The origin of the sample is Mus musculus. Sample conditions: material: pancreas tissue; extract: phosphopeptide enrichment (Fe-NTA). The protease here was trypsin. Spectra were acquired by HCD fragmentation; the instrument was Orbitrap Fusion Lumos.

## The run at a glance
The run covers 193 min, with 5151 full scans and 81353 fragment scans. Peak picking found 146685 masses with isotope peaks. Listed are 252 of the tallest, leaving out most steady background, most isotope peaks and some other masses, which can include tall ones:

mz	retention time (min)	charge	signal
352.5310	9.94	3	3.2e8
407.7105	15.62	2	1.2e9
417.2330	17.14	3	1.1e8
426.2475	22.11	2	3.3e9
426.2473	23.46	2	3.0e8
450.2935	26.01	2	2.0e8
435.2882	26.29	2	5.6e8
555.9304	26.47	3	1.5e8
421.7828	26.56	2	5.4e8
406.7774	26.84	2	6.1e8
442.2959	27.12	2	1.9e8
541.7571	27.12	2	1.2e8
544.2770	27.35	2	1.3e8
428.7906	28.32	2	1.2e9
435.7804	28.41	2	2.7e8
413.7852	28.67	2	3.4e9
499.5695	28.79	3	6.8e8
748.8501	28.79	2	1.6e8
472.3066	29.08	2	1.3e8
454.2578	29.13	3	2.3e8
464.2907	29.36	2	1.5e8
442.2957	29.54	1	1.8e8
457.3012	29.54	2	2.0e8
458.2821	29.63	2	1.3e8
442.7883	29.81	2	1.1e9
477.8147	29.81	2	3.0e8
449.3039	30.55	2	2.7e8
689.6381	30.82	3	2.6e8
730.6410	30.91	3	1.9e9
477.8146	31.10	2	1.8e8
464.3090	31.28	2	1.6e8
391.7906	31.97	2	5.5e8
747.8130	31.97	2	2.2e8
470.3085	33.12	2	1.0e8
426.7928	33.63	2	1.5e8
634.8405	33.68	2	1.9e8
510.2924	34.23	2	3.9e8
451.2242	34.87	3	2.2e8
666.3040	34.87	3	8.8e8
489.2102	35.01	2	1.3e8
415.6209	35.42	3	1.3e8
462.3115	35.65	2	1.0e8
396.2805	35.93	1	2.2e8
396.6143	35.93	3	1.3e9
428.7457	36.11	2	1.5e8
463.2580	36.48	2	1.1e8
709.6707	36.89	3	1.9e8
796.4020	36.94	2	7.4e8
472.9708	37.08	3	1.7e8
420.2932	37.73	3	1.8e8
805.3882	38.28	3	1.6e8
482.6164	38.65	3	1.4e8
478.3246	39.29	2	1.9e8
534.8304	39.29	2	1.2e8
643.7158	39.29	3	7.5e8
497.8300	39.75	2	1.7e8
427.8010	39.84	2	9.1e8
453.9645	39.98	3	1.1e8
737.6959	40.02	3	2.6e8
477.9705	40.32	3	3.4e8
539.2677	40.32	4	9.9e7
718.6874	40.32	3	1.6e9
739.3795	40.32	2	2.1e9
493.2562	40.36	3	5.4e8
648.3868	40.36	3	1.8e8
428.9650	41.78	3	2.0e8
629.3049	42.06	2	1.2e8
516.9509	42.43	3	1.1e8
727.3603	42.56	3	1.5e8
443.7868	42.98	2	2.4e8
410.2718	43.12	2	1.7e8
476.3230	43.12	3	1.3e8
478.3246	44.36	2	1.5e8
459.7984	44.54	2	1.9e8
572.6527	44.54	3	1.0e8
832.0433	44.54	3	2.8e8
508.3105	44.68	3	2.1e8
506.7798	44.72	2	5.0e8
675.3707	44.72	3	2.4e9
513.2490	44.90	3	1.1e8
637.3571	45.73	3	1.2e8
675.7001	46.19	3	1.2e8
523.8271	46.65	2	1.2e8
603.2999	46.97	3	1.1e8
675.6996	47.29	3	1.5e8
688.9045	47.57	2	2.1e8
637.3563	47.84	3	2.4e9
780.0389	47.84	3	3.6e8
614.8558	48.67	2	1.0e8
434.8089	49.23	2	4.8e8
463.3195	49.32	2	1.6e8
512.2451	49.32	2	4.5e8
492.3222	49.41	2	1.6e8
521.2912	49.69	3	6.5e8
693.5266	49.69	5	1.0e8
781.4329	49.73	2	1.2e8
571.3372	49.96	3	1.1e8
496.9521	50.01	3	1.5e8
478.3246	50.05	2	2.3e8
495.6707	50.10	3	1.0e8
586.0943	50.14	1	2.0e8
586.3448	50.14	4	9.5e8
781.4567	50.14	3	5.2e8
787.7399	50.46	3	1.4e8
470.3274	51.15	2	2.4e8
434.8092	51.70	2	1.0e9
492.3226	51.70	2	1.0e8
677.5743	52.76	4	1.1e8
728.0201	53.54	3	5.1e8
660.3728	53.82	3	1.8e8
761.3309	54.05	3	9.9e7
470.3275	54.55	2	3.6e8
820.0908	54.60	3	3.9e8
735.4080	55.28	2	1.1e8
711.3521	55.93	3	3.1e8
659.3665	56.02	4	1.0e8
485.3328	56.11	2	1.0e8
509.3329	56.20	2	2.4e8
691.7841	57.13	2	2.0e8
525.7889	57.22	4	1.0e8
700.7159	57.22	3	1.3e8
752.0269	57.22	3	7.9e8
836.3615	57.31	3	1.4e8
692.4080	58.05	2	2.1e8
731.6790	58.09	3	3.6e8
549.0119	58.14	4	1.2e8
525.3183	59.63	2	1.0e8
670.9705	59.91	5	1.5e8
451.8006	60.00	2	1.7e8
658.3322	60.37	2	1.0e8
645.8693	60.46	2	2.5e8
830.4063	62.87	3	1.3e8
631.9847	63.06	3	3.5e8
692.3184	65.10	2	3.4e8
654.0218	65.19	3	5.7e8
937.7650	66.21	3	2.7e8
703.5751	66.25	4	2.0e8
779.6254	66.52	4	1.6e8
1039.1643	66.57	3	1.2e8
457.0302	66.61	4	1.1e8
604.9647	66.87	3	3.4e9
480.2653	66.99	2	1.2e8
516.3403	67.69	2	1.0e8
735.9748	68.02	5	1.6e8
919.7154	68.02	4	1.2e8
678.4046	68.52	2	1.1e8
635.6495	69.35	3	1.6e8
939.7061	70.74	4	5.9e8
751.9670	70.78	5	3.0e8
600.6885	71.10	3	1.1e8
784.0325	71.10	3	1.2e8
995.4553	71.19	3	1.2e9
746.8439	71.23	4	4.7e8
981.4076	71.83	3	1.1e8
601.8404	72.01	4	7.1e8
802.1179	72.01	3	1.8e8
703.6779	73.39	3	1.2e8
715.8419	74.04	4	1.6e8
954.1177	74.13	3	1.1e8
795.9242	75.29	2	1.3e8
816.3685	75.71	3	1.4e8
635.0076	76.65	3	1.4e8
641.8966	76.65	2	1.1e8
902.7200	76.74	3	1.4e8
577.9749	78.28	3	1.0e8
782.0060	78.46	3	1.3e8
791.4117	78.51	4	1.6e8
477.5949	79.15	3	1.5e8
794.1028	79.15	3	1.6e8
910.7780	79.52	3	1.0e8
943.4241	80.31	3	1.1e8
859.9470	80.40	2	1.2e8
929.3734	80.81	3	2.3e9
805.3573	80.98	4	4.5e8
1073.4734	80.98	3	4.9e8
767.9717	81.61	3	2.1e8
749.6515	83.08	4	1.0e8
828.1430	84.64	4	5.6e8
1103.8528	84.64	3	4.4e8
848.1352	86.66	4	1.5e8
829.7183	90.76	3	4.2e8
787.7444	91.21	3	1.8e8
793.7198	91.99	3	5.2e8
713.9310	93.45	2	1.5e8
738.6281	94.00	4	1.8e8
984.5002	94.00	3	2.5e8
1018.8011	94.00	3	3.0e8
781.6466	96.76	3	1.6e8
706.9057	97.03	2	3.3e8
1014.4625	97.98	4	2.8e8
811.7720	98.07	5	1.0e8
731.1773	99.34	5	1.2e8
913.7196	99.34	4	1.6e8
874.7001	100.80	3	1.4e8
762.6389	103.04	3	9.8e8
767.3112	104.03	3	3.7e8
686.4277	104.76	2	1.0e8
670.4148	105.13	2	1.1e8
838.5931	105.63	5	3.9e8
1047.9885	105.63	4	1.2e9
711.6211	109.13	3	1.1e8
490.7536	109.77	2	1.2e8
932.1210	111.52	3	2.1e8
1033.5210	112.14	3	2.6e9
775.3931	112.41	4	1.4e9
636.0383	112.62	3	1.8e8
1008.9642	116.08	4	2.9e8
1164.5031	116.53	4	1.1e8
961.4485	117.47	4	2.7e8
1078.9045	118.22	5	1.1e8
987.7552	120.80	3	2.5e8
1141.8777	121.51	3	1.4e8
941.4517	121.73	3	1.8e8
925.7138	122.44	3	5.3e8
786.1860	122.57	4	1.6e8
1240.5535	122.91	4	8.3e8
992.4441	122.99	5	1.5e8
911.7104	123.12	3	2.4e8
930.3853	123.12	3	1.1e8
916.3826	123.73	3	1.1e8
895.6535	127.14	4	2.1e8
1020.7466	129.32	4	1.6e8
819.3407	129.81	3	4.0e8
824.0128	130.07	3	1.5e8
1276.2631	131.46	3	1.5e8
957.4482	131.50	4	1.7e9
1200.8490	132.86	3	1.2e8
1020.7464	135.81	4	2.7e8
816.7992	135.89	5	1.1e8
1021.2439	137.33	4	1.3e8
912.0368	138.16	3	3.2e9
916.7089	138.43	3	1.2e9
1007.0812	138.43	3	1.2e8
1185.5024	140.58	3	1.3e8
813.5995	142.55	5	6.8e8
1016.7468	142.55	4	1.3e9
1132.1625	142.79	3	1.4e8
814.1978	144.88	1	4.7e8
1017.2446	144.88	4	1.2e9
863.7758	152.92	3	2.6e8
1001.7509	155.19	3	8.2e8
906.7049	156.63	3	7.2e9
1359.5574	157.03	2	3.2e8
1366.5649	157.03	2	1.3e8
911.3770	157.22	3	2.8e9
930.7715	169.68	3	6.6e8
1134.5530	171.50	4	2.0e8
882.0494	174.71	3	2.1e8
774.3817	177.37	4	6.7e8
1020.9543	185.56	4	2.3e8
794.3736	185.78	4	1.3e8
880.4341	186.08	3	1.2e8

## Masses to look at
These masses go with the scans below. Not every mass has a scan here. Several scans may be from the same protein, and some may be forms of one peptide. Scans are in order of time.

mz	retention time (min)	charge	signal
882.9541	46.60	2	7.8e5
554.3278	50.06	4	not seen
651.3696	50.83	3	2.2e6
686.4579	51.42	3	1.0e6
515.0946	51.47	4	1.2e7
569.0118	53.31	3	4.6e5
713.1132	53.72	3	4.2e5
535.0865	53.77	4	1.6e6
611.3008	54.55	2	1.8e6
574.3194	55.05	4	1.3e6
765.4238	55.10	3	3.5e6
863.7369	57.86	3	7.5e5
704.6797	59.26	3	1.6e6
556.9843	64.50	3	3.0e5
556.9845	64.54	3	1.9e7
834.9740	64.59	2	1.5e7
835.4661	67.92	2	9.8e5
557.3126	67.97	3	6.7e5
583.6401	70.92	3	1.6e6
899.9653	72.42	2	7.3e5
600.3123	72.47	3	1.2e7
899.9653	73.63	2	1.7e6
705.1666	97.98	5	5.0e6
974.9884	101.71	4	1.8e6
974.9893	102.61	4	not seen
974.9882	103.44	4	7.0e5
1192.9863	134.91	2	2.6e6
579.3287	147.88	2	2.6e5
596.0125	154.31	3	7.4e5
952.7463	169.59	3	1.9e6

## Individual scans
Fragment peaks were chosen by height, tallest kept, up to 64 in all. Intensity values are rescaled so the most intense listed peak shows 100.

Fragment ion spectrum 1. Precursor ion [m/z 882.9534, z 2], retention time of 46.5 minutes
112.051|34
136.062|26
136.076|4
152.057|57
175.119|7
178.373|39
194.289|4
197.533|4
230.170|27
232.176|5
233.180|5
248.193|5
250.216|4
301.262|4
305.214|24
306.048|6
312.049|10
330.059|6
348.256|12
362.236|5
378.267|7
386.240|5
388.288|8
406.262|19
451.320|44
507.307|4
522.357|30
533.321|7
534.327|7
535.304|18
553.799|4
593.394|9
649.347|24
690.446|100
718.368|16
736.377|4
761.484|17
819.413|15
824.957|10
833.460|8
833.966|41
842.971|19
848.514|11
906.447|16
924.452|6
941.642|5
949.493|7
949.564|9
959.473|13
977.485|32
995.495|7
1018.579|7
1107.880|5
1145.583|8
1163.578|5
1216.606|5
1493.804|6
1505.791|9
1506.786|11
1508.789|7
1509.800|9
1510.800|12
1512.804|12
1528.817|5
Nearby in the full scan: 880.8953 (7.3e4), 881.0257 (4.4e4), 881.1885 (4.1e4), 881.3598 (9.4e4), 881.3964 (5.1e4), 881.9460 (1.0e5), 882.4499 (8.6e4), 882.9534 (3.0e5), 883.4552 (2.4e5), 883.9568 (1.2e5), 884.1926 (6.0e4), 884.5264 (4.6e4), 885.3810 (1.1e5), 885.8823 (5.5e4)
Top hit: [TMTpro]-TENS[Phospho]TSAPAAK[TMTpro] (confidence 75%); alternatively [TMTpro]-TENST[Phospho]SAPAAK[TMTpro] (confidence 20%)
The fragments leave the site open.
Ion assignments, taking the likeliest candidate:
y4 690.446
y1 451.320
precursor-H3PO4 2+ 833.966
b7-H3PO4 977.485
y2 522.357
intact tag 305.214
b3 649.347
b1 406.262
b2 535.304
y5 761.484
b6-H3PO4 906.447
b4-H3PO4 718.368
b5-H3PO4 819.413
y6 848.514
y7 949.564
y3 593.394
b9-H3PO4 1145.583
y8-H3PO4 1018.579
a1 378.267
b10-H3PO4 1216.606
a2 507.307

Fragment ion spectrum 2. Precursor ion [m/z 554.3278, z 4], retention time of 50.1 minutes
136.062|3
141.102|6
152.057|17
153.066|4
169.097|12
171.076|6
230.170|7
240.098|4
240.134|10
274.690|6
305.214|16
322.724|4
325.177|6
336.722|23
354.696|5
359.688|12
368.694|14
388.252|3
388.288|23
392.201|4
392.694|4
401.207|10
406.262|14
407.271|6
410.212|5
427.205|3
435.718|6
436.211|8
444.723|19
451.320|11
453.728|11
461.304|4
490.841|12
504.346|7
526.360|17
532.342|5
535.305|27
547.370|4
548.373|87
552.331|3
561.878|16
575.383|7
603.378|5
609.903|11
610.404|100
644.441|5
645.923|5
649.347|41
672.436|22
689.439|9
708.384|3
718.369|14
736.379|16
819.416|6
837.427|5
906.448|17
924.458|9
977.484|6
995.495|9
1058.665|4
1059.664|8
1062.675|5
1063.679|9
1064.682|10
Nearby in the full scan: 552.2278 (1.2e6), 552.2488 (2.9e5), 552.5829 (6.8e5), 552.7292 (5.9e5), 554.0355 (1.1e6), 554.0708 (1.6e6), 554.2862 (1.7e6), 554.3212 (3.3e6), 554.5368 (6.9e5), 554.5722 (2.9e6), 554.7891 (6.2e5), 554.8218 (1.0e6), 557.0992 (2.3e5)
Top hit: [TMTpro]-TENSTSAPAAK[TMTpro]PK[TMTpro] (confidence 99%)
Ion assignments:
y6 2+ 610.404
y2 548.373
b3 649.347
b2 535.305
int PAAK[TMTpro] 672.436
b6-H2O 906.448
y4 2+ 526.360
intact tag 305.214
b4 736.379
y5 2+ 561.878
b1 406.262
b4-H2O 718.369
y3 2+ 490.841
int AP 169.097
y1 451.320
int APA 240.134
b7 995.495
b6 924.458
y8 2+ 689.439
int AAK[TMTpro] 575.383
int AK[TMTpro] 504.346
int AP-CO 141.102
y6 3+ 407.271
b5-H2O 819.416
b7-H2O 977.484
y2 2+ 274.690
y7 2+ 645.923
b5 837.427
a4 708.384

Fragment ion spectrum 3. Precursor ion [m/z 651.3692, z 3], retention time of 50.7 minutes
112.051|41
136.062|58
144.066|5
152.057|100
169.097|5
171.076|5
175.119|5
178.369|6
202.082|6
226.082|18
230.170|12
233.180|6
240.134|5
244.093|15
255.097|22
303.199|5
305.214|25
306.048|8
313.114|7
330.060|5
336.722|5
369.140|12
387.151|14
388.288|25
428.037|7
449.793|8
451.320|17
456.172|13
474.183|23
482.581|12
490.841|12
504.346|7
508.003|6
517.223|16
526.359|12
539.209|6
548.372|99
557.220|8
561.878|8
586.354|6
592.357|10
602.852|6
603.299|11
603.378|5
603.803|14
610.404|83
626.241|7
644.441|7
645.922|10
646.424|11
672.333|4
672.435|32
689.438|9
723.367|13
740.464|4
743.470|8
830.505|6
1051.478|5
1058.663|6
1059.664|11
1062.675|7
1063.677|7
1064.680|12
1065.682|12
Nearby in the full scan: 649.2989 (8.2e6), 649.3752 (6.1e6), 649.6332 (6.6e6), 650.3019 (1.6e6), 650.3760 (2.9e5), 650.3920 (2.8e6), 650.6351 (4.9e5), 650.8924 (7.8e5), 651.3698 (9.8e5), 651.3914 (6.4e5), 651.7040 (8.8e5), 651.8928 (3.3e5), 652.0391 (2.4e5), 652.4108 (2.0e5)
Against scan 2, this peptide measures about 262.20 Da lighter. The peaks in common include that scan's y1, y2, y3 2+, y4 2+, y5 2+, y6 2+, y7 2+ and y8 2+. Shifted by that mass: scan 2's b1 to 144.066, b3 to 387.151, b4 to 474.183.
Top hit: [Acetyl]-TENSTSAPAAK[TMTpro]PK[TMTpro] (confidence 99%)
Ion assignments:
y2 548.372
y6 2+ 610.404
int PAAK[TMTpro] 672.435
intact tag 305.214
b4 474.183
b2-H2O 255.097
y1 451.320
b3 387.151
b4-H2O 456.172
y3 2+ 490.841
y4 2+ 526.359
b3-H2O 369.140
y7 2+ isotope 646.424
y7 2+ 645.922
y8 2+ 689.438
b5-H2O 557.220
y5 2+ 561.878
int APA 240.134
b1 144.066

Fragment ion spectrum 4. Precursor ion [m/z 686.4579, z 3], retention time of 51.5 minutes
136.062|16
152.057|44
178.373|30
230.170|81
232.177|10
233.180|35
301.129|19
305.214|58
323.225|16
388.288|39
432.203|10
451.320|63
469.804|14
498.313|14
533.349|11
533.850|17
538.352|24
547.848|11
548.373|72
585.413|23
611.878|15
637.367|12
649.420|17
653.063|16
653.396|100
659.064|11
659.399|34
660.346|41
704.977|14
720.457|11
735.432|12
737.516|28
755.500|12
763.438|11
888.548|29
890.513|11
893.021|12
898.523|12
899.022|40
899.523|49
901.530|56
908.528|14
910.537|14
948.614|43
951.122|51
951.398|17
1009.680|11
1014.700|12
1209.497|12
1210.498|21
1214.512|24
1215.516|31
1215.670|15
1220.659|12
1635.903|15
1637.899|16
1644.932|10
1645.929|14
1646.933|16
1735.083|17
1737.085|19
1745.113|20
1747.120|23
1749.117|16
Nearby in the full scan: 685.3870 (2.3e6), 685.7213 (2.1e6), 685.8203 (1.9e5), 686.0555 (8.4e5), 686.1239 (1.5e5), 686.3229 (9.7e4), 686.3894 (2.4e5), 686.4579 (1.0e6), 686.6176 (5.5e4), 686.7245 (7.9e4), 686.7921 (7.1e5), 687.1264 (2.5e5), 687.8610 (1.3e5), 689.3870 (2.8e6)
Top hit: [TMTpro]-K[TMTpro]K[TMTpro]PAATPK[TMTpro] (confidence 99%)
Ion assignments:
y2 548.373
y1 451.320
intact tag 305.214
y6 888.548
b1 737.516
b2 2+ 585.413
y3 649.420
b5 2+ 704.977
b6 2+ 755.500
y4 720.457

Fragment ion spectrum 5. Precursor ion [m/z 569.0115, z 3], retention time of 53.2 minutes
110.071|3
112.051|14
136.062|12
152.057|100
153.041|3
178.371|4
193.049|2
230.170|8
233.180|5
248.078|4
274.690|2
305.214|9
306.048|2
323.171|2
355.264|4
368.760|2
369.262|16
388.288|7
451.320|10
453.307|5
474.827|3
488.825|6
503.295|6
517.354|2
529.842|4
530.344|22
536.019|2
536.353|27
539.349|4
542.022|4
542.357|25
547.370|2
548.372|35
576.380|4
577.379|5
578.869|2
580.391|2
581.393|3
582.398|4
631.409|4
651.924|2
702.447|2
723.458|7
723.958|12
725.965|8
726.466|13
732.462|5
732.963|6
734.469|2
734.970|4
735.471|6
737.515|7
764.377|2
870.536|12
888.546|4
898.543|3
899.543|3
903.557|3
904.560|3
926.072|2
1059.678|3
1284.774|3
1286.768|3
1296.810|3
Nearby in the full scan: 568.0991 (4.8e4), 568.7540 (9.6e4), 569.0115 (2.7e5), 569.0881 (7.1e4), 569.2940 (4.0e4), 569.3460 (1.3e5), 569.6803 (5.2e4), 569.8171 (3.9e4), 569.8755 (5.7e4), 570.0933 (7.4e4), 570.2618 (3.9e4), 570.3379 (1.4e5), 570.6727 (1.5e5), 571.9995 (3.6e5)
Relative to scan 4, the neutral mass is about 352.34 Da lighter. The peaks in common include scan 4's b1, y1 and y2.
Top hit: [TMTpro]-K[TMTpro]PAAT[Phospho]PK[TMTpro] (confidence 99%)
Ion assignments:
y2 548.372
precursor-H3PO4 3+ 536.353
b5-H3PO4 2+ 530.344
b1 2+ 369.262
y6-H3PO4 870.536
y1 451.320
intact tag 305.214
b1 737.515
b4 2+ 488.825
b3 2+ 453.307
y3-H3PO4 631.409
b5-H3PO4 1059.678
y4-H3PO4 702.447
y2 2+ 274.690
b6-H3PO4 2+ 578.869

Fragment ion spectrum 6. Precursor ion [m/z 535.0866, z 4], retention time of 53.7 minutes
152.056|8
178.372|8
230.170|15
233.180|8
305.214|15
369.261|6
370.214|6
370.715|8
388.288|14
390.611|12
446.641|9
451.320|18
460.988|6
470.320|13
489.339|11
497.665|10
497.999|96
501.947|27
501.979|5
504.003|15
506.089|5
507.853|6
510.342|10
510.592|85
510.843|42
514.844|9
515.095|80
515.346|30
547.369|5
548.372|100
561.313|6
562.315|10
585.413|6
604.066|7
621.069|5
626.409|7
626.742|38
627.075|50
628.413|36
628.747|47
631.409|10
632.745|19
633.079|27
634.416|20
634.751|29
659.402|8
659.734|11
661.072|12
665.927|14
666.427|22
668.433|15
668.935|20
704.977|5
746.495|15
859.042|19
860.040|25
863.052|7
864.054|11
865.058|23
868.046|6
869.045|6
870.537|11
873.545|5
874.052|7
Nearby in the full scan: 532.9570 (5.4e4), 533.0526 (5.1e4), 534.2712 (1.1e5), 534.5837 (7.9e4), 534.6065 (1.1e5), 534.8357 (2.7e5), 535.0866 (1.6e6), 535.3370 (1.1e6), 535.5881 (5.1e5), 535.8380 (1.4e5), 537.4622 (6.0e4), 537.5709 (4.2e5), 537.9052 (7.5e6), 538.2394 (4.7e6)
Relative to scan 4, this peptide measures about 79.97 Da heavier. Shared peaks include that scan's b2 2+, b5 2+, y1 and y2.
Top hit: [TMTpro]-K[TMTpro]K[TMTpro]PAAT[Phospho]PK[TMTpro] (confidence 99%)
Ion assignments:
y2 548.372
precursor-H3PO4 4+ 510.592
precursor-H3PO4 4+ isotope 510.843
y1 451.320
intact tag 305.214
b6-H3PO4 2+ 746.495
b5 3+ 470.320
b2 3+ 390.611
y6-H3PO4 870.537
y3-H3PO4 631.409
b4 3+ 446.641
b2 2+ 585.413
b1 2+ 369.261
b5 2+ 704.977

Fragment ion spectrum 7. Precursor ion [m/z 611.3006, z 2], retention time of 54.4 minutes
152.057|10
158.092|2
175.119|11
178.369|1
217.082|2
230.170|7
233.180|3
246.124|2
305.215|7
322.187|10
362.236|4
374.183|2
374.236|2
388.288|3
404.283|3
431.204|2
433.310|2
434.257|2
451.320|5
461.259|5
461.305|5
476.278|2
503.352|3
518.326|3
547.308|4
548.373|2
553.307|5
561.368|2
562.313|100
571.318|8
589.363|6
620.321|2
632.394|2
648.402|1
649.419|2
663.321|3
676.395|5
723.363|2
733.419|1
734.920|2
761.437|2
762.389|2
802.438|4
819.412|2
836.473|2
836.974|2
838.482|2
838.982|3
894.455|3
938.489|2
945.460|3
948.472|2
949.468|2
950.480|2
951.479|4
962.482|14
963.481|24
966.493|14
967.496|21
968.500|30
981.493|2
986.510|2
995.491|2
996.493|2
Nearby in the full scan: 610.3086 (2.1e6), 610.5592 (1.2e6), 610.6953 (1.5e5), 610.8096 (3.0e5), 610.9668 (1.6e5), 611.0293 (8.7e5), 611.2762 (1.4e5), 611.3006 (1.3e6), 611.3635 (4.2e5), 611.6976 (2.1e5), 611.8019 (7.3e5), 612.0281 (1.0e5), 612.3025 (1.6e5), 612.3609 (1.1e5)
Top hit: [TMTpro]-GVGASGS[Phospho]FR (confidence 98%)
Ion assignments:
precursor-H3PO4 2+ 562.313
y1 175.119
y2 322.187
intact tag 305.215
b4 589.363
b5 676.395
b2 461.305
b7-H3PO4 802.438
b1 362.236
y7-H3PO4 663.321
b3 518.326
y1-NH3 158.092
a2 433.310
y8-H3PO4 762.389
a4 561.368
b6 733.419
a5 648.402

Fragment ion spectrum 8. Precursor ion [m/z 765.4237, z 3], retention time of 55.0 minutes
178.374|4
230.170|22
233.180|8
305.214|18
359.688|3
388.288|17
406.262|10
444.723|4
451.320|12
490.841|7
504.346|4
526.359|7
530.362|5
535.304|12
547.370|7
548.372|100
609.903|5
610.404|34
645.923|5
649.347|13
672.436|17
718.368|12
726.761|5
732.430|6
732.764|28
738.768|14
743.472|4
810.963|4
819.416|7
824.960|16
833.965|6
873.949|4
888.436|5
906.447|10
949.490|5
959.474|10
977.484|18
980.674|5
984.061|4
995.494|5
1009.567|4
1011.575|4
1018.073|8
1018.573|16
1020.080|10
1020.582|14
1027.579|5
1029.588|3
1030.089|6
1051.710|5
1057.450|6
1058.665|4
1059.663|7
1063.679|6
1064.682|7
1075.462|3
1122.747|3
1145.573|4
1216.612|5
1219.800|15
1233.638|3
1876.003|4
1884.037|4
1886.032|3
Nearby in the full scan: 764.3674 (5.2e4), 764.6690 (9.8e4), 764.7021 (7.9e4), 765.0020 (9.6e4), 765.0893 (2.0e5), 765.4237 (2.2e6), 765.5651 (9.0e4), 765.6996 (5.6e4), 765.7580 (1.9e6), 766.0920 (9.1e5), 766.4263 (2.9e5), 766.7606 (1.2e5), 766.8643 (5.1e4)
Relative to scan 2, this peptide measures about 79.97 Da heavier. Shared peaks include that scan's b2, b3, y1, y2, y3 2+, y4 2+, y6 2+ and y7 2+. Shifted by that mass: scan 2's b7 to 1075.462.
Top hit: [TMTpro]-TENS[Phospho]TSAPAAK[TMTpro]PK[TMTpro] (confidence 95%)
Ion assignments:
y2 548.372
y6 2+ 610.404
precursor-H3PO4 3+ 732.764
b7-H3PO4 977.484
intact tag 305.214
int PAAK[TMTpro] 672.436
b11-H3PO4 2+ 824.960
y6 1219.800
b3 649.347
b4-H3PO4 718.368
b2 535.304
y1 451.320
b6-H3PO4 906.447
b1 406.262
y4 2+ 526.359
b5-H3PO4 819.416
y3 2+ 490.841
b7-H2O 1057.450
y3 980.674
b10-H3PO4 1216.612
y2-H2O 530.362
y7 2+ 645.923
y4 1051.710
b11 2+ 873.949
b9-H3PO4 1145.573
int AK[TMTpro] 504.346
b7 1075.462
y5 1122.747

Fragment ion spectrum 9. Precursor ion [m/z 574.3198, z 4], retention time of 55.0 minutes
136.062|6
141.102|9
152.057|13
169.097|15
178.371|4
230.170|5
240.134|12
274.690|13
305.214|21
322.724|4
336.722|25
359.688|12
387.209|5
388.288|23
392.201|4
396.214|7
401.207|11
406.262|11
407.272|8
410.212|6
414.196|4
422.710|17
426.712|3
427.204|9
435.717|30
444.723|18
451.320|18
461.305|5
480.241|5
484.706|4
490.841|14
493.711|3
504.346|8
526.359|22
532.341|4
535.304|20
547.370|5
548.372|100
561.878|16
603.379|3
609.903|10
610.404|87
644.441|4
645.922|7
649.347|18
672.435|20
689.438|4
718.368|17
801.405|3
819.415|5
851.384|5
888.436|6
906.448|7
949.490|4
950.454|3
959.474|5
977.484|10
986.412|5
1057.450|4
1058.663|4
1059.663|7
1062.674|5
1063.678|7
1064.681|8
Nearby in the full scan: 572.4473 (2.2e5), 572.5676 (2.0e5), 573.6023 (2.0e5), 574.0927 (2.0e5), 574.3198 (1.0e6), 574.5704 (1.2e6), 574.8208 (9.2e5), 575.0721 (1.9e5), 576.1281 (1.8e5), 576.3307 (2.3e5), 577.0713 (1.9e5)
The same neutral mass as scan 8, in a different charge state and at about the same time. Recurring here: scan 8's b2, b3, y1, y2, y3 2+, y4 2+, y6 2+ and y7 2+.
Top hit: [TMTpro]-TENS[Phospho]TSAPAAK[TMTpro]PK[TMTpro] (confidence 98%)
Ion assignments:
y2 548.372
y6 2+ 610.404
y4 2+ 526.359
intact tag 305.214
b2 535.304
int PAAK[TMTpro] 672.435
b3 649.347
y1 451.320
b4-H3PO4 718.368
y5 2+ 561.878
int AP 169.097
y3 2+ 490.841
y2 2+ 274.690
int APA 240.134
b1 406.262
b7-H3PO4 977.484
int AP-CO 141.102
y6 3+ 407.272
int AK[TMTpro] 504.346
y7 2+ 645.922
b6-H3PO4 906.448
b6-H2O 986.412
b5-H3PO4 819.415
y8 2+ 689.438
b7-H2O 1057.450

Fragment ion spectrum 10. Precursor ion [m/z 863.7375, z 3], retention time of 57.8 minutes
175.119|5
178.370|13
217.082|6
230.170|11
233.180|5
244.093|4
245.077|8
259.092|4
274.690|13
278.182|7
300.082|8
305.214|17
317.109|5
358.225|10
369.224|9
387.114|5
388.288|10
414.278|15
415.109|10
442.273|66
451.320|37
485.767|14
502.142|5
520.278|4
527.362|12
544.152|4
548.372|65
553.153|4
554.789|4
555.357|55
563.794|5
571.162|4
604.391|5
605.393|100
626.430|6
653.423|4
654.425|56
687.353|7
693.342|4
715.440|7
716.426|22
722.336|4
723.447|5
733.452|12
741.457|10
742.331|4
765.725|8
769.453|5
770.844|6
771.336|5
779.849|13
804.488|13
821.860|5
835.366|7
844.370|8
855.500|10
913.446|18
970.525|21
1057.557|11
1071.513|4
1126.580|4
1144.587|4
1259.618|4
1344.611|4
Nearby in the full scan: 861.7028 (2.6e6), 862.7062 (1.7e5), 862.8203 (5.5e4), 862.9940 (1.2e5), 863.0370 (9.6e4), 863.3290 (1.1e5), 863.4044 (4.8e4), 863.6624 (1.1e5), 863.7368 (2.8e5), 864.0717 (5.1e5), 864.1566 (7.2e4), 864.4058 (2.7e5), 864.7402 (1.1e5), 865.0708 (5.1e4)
Top hit: [TMTpro]-HIVSNDSSDS[Phospho]DDEAQGPK[TMTpro] (confidence 85%); alternatively [TMTpro]-HIVSNDSS[Phospho]DSDDEAQGPK[TMTpro] (confidence 10%); alternatively [TMTpro]-HIVSNDS[Phospho]SDSDDEAQGPK[TMTpro] (confidence 5%)
The fragments leave the site open.
Ion assignments, taking the likeliest candidate:
y3 605.393
b1 442.273
y2 548.372
b3 654.425
b2 555.357
y1 451.320
y4-NH3 716.426
b6 970.525
intact tag 305.214
a1 414.278
b6 2+ 485.767
y5 804.488
y2 2+ 274.690
b12-H3PO4 2+ 779.849
a2 527.362
y4 733.452
b7 1057.557
b4 741.457
b5 855.500
b13-H3PO4 2+ 844.370
int DE 245.077
y4-H2O 715.440
b2 2+ 278.182
int DE-CO 217.082
a3 626.430
b4-H2O 723.447
b8-H2O 2+ 563.794
int SND 317.109
b9 1259.618
b8-H2O 1126.580
b7-H2O 2+ 520.278
b8 1144.587
b11-H3PO4 2+ 722.336

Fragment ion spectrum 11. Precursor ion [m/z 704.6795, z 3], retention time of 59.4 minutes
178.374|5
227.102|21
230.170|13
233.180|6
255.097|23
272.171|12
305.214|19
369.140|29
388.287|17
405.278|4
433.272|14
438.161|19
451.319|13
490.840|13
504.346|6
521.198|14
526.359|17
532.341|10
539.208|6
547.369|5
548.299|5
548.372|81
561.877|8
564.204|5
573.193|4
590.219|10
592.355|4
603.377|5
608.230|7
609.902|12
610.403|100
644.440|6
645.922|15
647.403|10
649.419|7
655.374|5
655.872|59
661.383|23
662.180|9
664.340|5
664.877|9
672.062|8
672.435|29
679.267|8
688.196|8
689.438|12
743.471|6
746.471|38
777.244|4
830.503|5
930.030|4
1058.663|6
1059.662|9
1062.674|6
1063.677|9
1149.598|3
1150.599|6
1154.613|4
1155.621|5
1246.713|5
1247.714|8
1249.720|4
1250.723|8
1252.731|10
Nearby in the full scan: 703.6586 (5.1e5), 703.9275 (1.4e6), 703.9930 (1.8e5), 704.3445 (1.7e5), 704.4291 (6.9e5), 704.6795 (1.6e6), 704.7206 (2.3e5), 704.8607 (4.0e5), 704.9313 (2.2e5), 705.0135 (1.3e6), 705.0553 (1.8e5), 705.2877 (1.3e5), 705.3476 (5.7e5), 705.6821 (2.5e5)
Relative to scan 3, this peptide measures about 159.93 Da heavier. Shared peaks include that scan's y1, y2, y3 2+, y4 2+, y5 2+, y6 2+, y7 2+ and y8 2+.
Top hit: [Acetyl]-T[Phospho]ENS[Phospho]TSAPAAK[TMTpro]PK[TMTpro] (confidence 75%); alternatively [Acetyl]-T[Phospho]ENST[Phospho]SAPAAK[TMTpro]PK[TMTpro] (confidence 20%)
The fragments leave the site open.
Ion assignments, taking the likeliest candidate:
y6 2+ 610.403
y2 548.372
int PAAK[TMTpro] 672.435
b3-H3PO4 369.140
b2-H3PO4 255.097
intact tag 305.214
y4 2+ 526.359
y7 2+ 645.922
y1 451.319
y3 2+ 490.840
y8 2+ 689.438
y5 2+ 561.877

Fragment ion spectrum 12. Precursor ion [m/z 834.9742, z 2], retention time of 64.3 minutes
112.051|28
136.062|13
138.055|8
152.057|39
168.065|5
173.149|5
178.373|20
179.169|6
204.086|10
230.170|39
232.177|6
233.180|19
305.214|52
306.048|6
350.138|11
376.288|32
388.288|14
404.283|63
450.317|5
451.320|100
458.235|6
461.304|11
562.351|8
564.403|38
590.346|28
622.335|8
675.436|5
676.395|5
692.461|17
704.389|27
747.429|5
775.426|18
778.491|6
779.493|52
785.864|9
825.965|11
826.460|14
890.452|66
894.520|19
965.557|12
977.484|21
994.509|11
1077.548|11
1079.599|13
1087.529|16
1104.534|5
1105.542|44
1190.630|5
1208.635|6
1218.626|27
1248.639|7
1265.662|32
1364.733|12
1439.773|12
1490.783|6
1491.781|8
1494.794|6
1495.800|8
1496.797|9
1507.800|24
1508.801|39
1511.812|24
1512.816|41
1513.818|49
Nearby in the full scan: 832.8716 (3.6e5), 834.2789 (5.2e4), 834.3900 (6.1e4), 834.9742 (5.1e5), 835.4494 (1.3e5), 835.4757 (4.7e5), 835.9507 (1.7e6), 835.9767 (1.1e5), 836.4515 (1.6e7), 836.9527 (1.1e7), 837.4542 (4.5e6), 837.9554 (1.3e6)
Top hit: [TMTpro]-VGENADSQIK[TMTpro] (confidence 99%)
Ion assignments:
y1 451.320
b6 890.452
b1 404.283
intact tag 305.214
y4 779.493
b8 1105.542
y2 564.403
y9 1265.662
a1 376.288
b3 590.346
b4 704.389
b9 1218.626
b7 977.484
y5 894.520
b5 775.426
y3 692.461
b8-H2O 1087.529
precursor-NH3 2+ 826.460
y7 1079.599
y6 965.557
precursor-H2O 2+ 825.965
b2 461.304
a8 1077.548
a3 562.351
y9-NH3 1248.639
y8 1208.635
a4 676.395
y8-H2O 1190.630
y3-NH3 675.436
a5 747.429

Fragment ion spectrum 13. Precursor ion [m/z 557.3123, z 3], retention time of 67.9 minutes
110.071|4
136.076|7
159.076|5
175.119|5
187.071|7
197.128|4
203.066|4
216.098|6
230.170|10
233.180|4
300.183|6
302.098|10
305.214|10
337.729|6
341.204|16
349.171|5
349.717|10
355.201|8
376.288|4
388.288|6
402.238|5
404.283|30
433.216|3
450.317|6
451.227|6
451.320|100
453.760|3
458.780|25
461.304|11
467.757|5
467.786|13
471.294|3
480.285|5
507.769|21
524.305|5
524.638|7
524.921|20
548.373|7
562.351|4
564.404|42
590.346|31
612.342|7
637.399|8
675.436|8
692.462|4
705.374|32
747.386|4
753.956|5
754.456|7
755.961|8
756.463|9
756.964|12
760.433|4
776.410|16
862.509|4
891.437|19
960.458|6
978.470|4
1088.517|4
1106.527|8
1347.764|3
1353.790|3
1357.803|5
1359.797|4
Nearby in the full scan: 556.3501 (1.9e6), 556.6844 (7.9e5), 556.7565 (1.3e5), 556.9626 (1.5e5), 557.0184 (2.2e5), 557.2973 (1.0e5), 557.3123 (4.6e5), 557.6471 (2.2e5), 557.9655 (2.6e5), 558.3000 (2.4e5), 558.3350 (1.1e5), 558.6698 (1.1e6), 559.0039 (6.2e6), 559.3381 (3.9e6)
Compared with scan 12, the neutral mass is about 0.98 Da heavier. Shared peaks include scan 12's b1, b2, b3, y1, y2 and y3. Moved by the same mass: that scan's b4 to 705.374, b5 to 776.410, b6 to 891.437, b7 to 978.470, b8 to 1106.527.
Top hit: [TMTpro]-VGEN[Deamidated]ADSQIK[TMTpro] (confidence 99%)
Ion assignments:
y1 451.320
y2 564.404
b4 705.374
b3 590.346
b1 404.283
b6 891.437
b5 776.410
b2 461.304
int GEN[Deamidated] 302.098
intact tag 305.214
b8 1106.527
y3-NH3 675.436
int GE 187.071
int SQ 216.098
b7-H2O 960.458
int GE-CO 159.076
int DS 203.066
a1 376.288
a3 562.351
b7 978.470
y3 692.462
b8-H2O 1088.517

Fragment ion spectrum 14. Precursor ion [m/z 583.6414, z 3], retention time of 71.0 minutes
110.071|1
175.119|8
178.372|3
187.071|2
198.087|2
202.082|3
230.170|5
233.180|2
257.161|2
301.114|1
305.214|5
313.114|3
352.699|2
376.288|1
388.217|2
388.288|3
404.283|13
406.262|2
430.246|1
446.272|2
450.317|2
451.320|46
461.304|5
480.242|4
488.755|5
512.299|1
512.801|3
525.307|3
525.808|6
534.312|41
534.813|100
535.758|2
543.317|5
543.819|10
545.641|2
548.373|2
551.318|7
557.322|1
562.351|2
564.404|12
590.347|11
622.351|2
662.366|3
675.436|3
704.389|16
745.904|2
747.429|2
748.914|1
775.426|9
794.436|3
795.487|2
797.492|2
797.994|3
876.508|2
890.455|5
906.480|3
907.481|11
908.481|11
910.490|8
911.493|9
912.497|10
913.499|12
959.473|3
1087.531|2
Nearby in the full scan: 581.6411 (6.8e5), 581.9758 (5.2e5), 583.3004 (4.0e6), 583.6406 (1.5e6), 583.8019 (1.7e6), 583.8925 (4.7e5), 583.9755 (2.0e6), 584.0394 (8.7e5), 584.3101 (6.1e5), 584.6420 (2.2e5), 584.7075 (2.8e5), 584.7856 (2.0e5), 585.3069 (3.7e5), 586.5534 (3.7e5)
Compared with scan 12, this peptide measures about 79.97 Da heavier. The peaks in common include scan 12's b1, b2, b3, b4, b5, b6, y1 and y2.
Top hit: [TMTpro]-VGENADS[Phospho]QIK[TMTpro] (confidence 99%)
Ion assignments:
y1 451.320
b4 704.389
b1 404.283
y2 564.404
b3 590.347
b5 775.426
intact tag 305.214
b2 461.304
b6 890.455
y3-NH3 675.436
b7-H3PO4 959.473
a5 747.429
y5-H3PO4 876.508
b8-H3PO4 1087.531
a3 562.351
a1 376.288
int GEN 301.114

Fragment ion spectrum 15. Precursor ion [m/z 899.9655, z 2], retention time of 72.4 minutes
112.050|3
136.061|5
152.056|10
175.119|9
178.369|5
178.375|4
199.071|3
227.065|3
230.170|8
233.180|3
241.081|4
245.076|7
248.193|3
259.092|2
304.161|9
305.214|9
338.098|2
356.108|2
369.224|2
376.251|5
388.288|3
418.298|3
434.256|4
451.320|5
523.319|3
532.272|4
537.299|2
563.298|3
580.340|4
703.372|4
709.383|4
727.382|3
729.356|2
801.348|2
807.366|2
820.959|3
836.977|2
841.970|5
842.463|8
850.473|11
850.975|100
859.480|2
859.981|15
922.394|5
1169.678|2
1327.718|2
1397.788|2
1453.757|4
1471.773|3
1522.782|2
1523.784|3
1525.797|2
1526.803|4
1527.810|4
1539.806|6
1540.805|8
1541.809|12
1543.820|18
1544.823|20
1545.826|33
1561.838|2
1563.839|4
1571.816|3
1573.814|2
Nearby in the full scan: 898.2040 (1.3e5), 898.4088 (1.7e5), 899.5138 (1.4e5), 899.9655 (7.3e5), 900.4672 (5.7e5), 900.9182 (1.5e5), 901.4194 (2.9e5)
Top hit: [TMTpro]-S[Phospho]FSK[TMTpro]EVEER (confidence 95%)
Ion assignments:
precursor-H3PO4 2+ 850.975
y1 175.119
intact tag 305.214
y2 304.161
y4 532.272
b5-H3PO4 1169.678
y8 1327.718
b7-H3PO4 1397.788

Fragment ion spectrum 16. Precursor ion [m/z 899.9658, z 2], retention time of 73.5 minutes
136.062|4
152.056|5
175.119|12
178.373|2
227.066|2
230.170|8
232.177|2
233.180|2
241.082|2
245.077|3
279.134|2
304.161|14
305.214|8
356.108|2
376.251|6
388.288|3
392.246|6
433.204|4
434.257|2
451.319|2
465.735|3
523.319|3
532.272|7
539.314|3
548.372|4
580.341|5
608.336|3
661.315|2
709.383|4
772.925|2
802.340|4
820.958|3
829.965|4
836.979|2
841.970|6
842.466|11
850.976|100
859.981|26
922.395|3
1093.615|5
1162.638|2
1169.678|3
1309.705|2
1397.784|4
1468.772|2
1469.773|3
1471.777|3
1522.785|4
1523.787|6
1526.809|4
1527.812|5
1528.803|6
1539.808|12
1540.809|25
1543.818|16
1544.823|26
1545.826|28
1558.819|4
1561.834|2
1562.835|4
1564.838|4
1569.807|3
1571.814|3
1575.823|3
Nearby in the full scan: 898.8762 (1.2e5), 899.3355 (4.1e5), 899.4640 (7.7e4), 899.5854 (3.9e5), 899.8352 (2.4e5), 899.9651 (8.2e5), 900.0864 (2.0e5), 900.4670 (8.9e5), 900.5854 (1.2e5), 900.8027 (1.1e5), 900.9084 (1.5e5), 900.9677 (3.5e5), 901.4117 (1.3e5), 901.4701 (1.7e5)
Same precursor as scan 15. A modification may sit on another residue here, which would move the fragments between the two sites. Recurring here: that scan's y1, y2 and y4.
Top hit: [TMTpro]-SFS[Phospho]K[TMTpro]EVEER (confidence 99%)
Ion assignments:
precursor-H3PO4 2+ 850.976
y2 304.161
y1 175.119
intact tag 305.214
y4 532.272
b1 392.246
y6 1093.615
y3 433.204
b7-H3PO4 1397.784
b3-H3PO4 608.336
b5-H3PO4 1169.678
b2 539.314
y8-H3PO4 1309.705
y7-H3PO4 1162.638
y5 661.315

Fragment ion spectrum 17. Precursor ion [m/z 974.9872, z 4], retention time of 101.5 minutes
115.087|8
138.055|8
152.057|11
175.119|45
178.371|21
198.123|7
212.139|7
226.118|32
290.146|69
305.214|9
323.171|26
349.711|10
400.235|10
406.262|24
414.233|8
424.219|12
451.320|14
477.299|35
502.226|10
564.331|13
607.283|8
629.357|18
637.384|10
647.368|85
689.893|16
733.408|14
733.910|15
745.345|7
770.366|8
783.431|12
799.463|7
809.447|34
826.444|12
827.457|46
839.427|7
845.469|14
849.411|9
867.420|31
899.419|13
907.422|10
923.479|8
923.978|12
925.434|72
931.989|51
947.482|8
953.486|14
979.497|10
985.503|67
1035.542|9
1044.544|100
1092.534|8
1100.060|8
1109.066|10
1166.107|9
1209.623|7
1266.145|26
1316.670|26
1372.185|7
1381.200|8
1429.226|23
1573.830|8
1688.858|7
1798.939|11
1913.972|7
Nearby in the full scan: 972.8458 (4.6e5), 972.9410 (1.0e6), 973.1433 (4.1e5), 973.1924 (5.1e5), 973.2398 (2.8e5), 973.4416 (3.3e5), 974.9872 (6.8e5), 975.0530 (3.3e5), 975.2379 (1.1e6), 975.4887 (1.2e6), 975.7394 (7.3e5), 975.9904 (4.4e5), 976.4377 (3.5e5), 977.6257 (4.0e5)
Top hit: [TMTpro]-TAST[Phospho]PTPPQTGGSLEPQPNGESPQVAVIIRPDDR (confidence 98%)
Ion assignments:
y19 2+ 1044.544
b4-H3PO4 647.368
b6-H2O 925.434
y2 290.146
y28 3+ 985.503
y17 2+ 931.989
y1 175.119
b2 477.299
int PQ 226.118
y24 2+ 1266.145
y25 2+ 1316.670
int PPQ 323.171
b1 406.262
y27 2+ 1429.226
y12 2+ 689.893
y13 2+ isotope 733.910
b6-H3PO4 845.469
y13 2+ 733.408
b3 564.331
int TPPQ 424.219
y15 2+ 826.444
y17-NH3 2+ isotope 923.978
y20 2+ 1109.066
y4 502.226
intact tag 305.214
y19-H2O 2+ 1035.542
y17-NH3 2+ 923.479
y20-H2O 2+ 1100.060
y26-NH3 2+ 1372.185
int PQ-CO 198.123
b4 745.345

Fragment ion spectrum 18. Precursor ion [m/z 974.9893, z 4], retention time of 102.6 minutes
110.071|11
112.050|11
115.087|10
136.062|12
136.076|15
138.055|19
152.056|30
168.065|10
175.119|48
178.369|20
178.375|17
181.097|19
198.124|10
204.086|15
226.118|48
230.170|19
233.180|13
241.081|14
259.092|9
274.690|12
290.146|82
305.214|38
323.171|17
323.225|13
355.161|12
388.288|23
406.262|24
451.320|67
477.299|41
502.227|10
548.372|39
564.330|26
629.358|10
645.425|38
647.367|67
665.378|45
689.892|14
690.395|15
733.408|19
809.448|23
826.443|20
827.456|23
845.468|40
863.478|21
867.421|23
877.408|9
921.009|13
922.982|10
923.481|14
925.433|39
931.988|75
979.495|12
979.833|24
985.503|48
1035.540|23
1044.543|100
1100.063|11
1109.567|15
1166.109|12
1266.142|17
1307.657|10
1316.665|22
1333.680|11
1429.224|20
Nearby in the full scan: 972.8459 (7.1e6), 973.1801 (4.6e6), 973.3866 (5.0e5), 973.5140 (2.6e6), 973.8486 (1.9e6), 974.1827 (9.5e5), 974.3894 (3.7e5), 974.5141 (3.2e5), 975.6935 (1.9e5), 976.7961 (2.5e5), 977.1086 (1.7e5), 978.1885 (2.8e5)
The same precursor as scan 17. A modification may sit on another residue here, which would move the fragments between the two sites. Recurring here: scan 17's y13 2+, y15 2+, y17 2+, y19 2+, y24 2+, y25 2+, y27 2+ and y28 3+.
Top hit: [TMTpro]-TASTPT[Phospho]PPQTGGSLEPQPNGESPQVAVIIRPDDR (confidence 60%); alternatively [TMTpro]-TASTPTPPQT[Phospho]GGSLEPQPNGESPQVAVIIRPDDR (confidence 15%); alternatively [TMTpro]-TAST[Phospho]PTPPQTGGSLEPQPNGESPQVAVIIRPDDR (confidence 10%); alternatively something else (confidence 15%)
The fragments leave the site open.
Ion assignments, taking the likeliest candidate:
y19 2+ 1044.543
y2 290.146
y17 2+ 931.988
b4-H2O 647.367
y28 3+ 985.503
y1 175.119
int PQ 226.118
b4 665.378
b2 477.299
b6-H3PO4 845.468
b6-H2O 925.433
intact tag 305.214
b3 564.330
b1 406.262
y19-H2O 2+ 1035.540
y25 2+ 1316.665
y15 2+ 826.443
y27 2+ 1429.224
y13 2+ 733.408
y24 2+ 1266.142
int PPQ 323.171
y12 2+ isotope 690.395
y12 2+ 689.892
y17-NH3 2+ 923.481
int EPQ 355.161
y20-H2O 2+ 1100.063
y4 502.227
y25-H2O 2+ 1307.657
int PQ-CO 198.124
y17-H2O 2+ 922.982

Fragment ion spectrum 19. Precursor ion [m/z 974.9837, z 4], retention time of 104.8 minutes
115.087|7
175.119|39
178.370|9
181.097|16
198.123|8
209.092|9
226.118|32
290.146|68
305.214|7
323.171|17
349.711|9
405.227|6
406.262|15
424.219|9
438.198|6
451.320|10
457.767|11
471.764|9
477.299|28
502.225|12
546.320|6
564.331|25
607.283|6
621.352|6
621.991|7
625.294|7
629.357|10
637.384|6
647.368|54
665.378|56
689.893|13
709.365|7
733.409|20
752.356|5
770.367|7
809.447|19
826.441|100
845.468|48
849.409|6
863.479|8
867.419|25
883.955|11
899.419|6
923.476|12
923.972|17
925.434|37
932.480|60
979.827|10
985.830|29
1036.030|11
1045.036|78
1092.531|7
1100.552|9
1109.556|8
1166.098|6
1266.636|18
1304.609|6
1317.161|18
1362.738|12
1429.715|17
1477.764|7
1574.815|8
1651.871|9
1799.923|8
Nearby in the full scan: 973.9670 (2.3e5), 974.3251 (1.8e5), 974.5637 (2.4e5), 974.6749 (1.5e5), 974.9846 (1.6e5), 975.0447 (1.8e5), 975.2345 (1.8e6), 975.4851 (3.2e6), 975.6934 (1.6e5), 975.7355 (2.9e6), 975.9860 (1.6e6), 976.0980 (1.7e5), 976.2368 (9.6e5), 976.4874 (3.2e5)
The same precursor as scan 17, but 3 min later. A modification may sit on another residue here, which would move the fragments between the two sites. Shared peaks include scan 17's b2, b3, y1, y2, y4, y12 2+, y13 2+ and y15 2+.
Top hit: [TMTpro]-TASTPT[Phospho]PPQTGGSLEPQPNGESPQVAVIIRPDDR (confidence 60%); alternatively [TMTpro]-TASTPTPPQTGGS[Phospho]LEPQPNGESPQVAVIIRPDDR (confidence 10%); alternatively [TMTpro]-TAST[Phospho]PTPPQTGGSLEPQPNGESPQVAVIIRPDDR (confidence 10%); alternatively [TMTpro]-TASTPTPPQT[Phospho]GGSLEPQPNGESPQVAVIIRPDDR (confidence 10%)
The fragments leave the site open.
Ion assignments, taking the likeliest candidate:
y15 2+ 826.441
y2 290.146
b4 665.378
b4-H2O 647.368
b6-H3PO4 845.468
y1 175.119
b6-H2O 925.434
int PQ 226.118
b2 477.299
b3 564.331
y13 2+ 733.409
int PPQ 323.171
y17-NH3 2+ isotope 923.972
b1 406.262
y12 2+ 689.893
y4 502.225
y17-NH3 2+ 923.476
y19-NH3 2+ 1036.030
y20-NH3 2+ 1100.552
y15 1651.871
int PPQT 424.219
int PQ-CO 198.123
intact tag 305.214
a4 637.384
b3-H2O 546.320

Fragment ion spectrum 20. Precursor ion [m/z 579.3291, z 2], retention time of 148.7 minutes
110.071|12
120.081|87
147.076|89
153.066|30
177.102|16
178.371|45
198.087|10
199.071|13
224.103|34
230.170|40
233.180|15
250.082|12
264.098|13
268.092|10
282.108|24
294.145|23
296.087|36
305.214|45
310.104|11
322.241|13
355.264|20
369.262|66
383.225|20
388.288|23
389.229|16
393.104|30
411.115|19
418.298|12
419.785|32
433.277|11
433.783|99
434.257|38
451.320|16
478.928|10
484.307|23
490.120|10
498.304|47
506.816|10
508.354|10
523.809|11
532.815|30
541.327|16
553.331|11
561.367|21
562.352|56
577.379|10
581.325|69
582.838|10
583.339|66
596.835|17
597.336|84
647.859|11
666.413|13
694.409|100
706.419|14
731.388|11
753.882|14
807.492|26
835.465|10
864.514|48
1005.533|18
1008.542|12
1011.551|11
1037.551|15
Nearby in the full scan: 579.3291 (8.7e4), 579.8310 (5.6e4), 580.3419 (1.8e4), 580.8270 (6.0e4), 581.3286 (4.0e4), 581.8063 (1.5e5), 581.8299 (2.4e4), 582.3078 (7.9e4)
Top hit: [TMTpro]-EFLLGFQ (confidence 98%)
Ion assignments:
b3 694.409
y1 147.076
imm F 120.081
b2 581.325
b5 864.514
intact tag 305.214
b1 434.257
b4 807.492
y2 294.145
a3 666.413
a2 553.331

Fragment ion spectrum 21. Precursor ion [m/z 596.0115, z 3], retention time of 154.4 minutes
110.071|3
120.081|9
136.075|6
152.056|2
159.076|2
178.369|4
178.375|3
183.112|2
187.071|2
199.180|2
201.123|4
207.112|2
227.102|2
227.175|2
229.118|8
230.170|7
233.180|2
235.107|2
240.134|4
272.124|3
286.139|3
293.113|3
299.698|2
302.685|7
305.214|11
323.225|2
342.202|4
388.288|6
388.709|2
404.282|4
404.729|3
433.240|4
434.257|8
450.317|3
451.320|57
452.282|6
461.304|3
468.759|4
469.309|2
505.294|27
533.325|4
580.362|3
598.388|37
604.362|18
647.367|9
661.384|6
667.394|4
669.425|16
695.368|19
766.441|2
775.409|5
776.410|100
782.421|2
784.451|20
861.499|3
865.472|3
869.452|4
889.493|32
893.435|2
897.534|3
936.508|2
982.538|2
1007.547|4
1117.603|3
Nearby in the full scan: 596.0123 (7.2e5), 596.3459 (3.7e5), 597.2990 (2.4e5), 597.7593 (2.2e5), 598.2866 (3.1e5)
Top hit: [TMTpro]-EAVGDLLDAFK[TMTpro] (confidence 99%)
Ion assignments:
b5 776.410
y1 451.320
y2 598.388
b6 889.493
b2 505.294
y4 784.451
b3 604.362
y3 669.425
intact tag 305.214
imm F 120.081
b1 434.257
int DL 229.118
b4 661.384
int DLL 342.202
int DL-CO 201.123
b8 1117.603
a6 861.499
y5 897.534
int VGD 272.124
int GDL 286.139
int DA-CO 159.076
y2 2+ 299.698
int LL 227.175
int DA 187.071
int LL-CO 199.180
y4-H2O 766.441

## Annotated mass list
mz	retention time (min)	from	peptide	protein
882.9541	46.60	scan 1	[TMTpro]-TENS[Phospho]TSAPAAK[TMTpro] (site uncertain)	H1-0
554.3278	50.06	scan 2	[TMTpro]-TENSTSAPAAK[TMTpro]PK[TMTpro]	H1-0
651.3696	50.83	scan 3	[Acetyl]-TENSTSAPAAK[TMTpro]PK[TMTpro]	H1-0
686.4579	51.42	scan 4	[TMTpro]-K[TMTpro]K[TMTpro]PAATPK[TMTpro]	H1-0
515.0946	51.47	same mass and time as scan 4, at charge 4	[TMTpro]-K[TMTpro]K[TMTpro]PAATPK[TMTpro]	H1-0
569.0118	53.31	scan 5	[TMTpro]-K[TMTpro]PAAT[Phospho]PK[TMTpro]	H1-0
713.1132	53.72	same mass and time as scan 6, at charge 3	[TMTpro]-K[TMTpro]K[TMTpro]PAAT[Phospho]PK[TMTpro]	H1-0
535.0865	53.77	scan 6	[TMTpro]-K[TMTpro]K[TMTpro]PAAT[Phospho]PK[TMTpro]	H1-0
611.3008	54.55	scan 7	[TMTpro]-GVGASGS[Phospho]FR	H1-0
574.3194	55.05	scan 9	[TMTpro]-TENS[Phospho]TSAPAAK[TMTpro]PK[TMTpro]	H1-0
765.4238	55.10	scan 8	[TMTpro]-TENS[Phospho]TSAPAAK[TMTpro]PK[TMTpro]	H1-0
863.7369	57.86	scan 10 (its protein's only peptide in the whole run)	[TMTpro]-HIVSNDSSDS[Phospho]DDEAQGPK[TMTpro] (site uncertain)	Pla2g4a (rests on one peptide)
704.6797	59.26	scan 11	[Acetyl]-T[Phospho]ENS[Phospho]TSAPAAK[TMTpro]PK[TMTpro] (site uncertain)	H1-0
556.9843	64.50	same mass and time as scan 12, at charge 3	[TMTpro]-VGENADSQIK[TMTpro]	H1-0
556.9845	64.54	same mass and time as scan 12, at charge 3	[TMTpro]-VGENADSQIK[TMTpro]	H1-0
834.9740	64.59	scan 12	[TMTpro]-VGENADSQIK[TMTpro]	H1-0
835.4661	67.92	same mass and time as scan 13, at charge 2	[TMTpro]-VGEN[Deamidated]ADSQIK[TMTpro]	H1-0
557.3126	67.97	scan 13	[TMTpro]-VGEN[Deamidated]ADSQIK[TMTpro]	H1-0
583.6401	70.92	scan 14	[TMTpro]-VGENADS[Phospho]QIK[TMTpro]	H1-0
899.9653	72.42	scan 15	[TMTpro]-S[Phospho]FSK[TMTpro]EVEER	Eif4g1
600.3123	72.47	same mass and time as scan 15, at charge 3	[TMTpro]-S[Phospho]FSK[TMTpro]EVEER	Eif4g1
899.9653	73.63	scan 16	[TMTpro]-SFS[Phospho]K[TMTpro]EVEER	Eif4g1
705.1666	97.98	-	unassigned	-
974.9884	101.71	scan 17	[TMTpro]-TAST[Phospho]PTPPQTGGSLEPQPNGESPQVAVIIRPDDR	Eif4g1
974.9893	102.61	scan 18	[TMTpro]-TASTPT[Phospho]PPQTGGSLEPQPNGESPQVAVIIRPDDR (site uncertain)	Eif4g1
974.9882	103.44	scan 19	[TMTpro]-TASTPT[Phospho]PPQTGGSLEPQPNGESPQVAVIIRPDDR (site uncertain)	Eif4g1
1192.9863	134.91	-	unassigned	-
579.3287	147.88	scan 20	[TMTpro]-EFLLGFQ	Eif4g1
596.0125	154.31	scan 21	[TMTpro]-EAVGDLLDAFK[TMTpro]	Eif4g1
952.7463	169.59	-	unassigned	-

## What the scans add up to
- Scans 1, 2, 3, 4, 5, 6, 7, 8, 9, 11, 12, 13 and 14: 6 peptides of Histone H1.0 (H1-0, P10922). These scans cover residues 2-14, 60-69, 86-94 and 148-155 of its 194 residues.
- Scans 15, 16, 17, 18, 19, 20 and 21: 4 peptides of Eukaryotic translation initiation factor 4 gamma 1 (Eif4g1, Q6NZJ6). These scans cover residues 209-242, 529-539, 619-625 and 1187-1195 of its 1600 residues.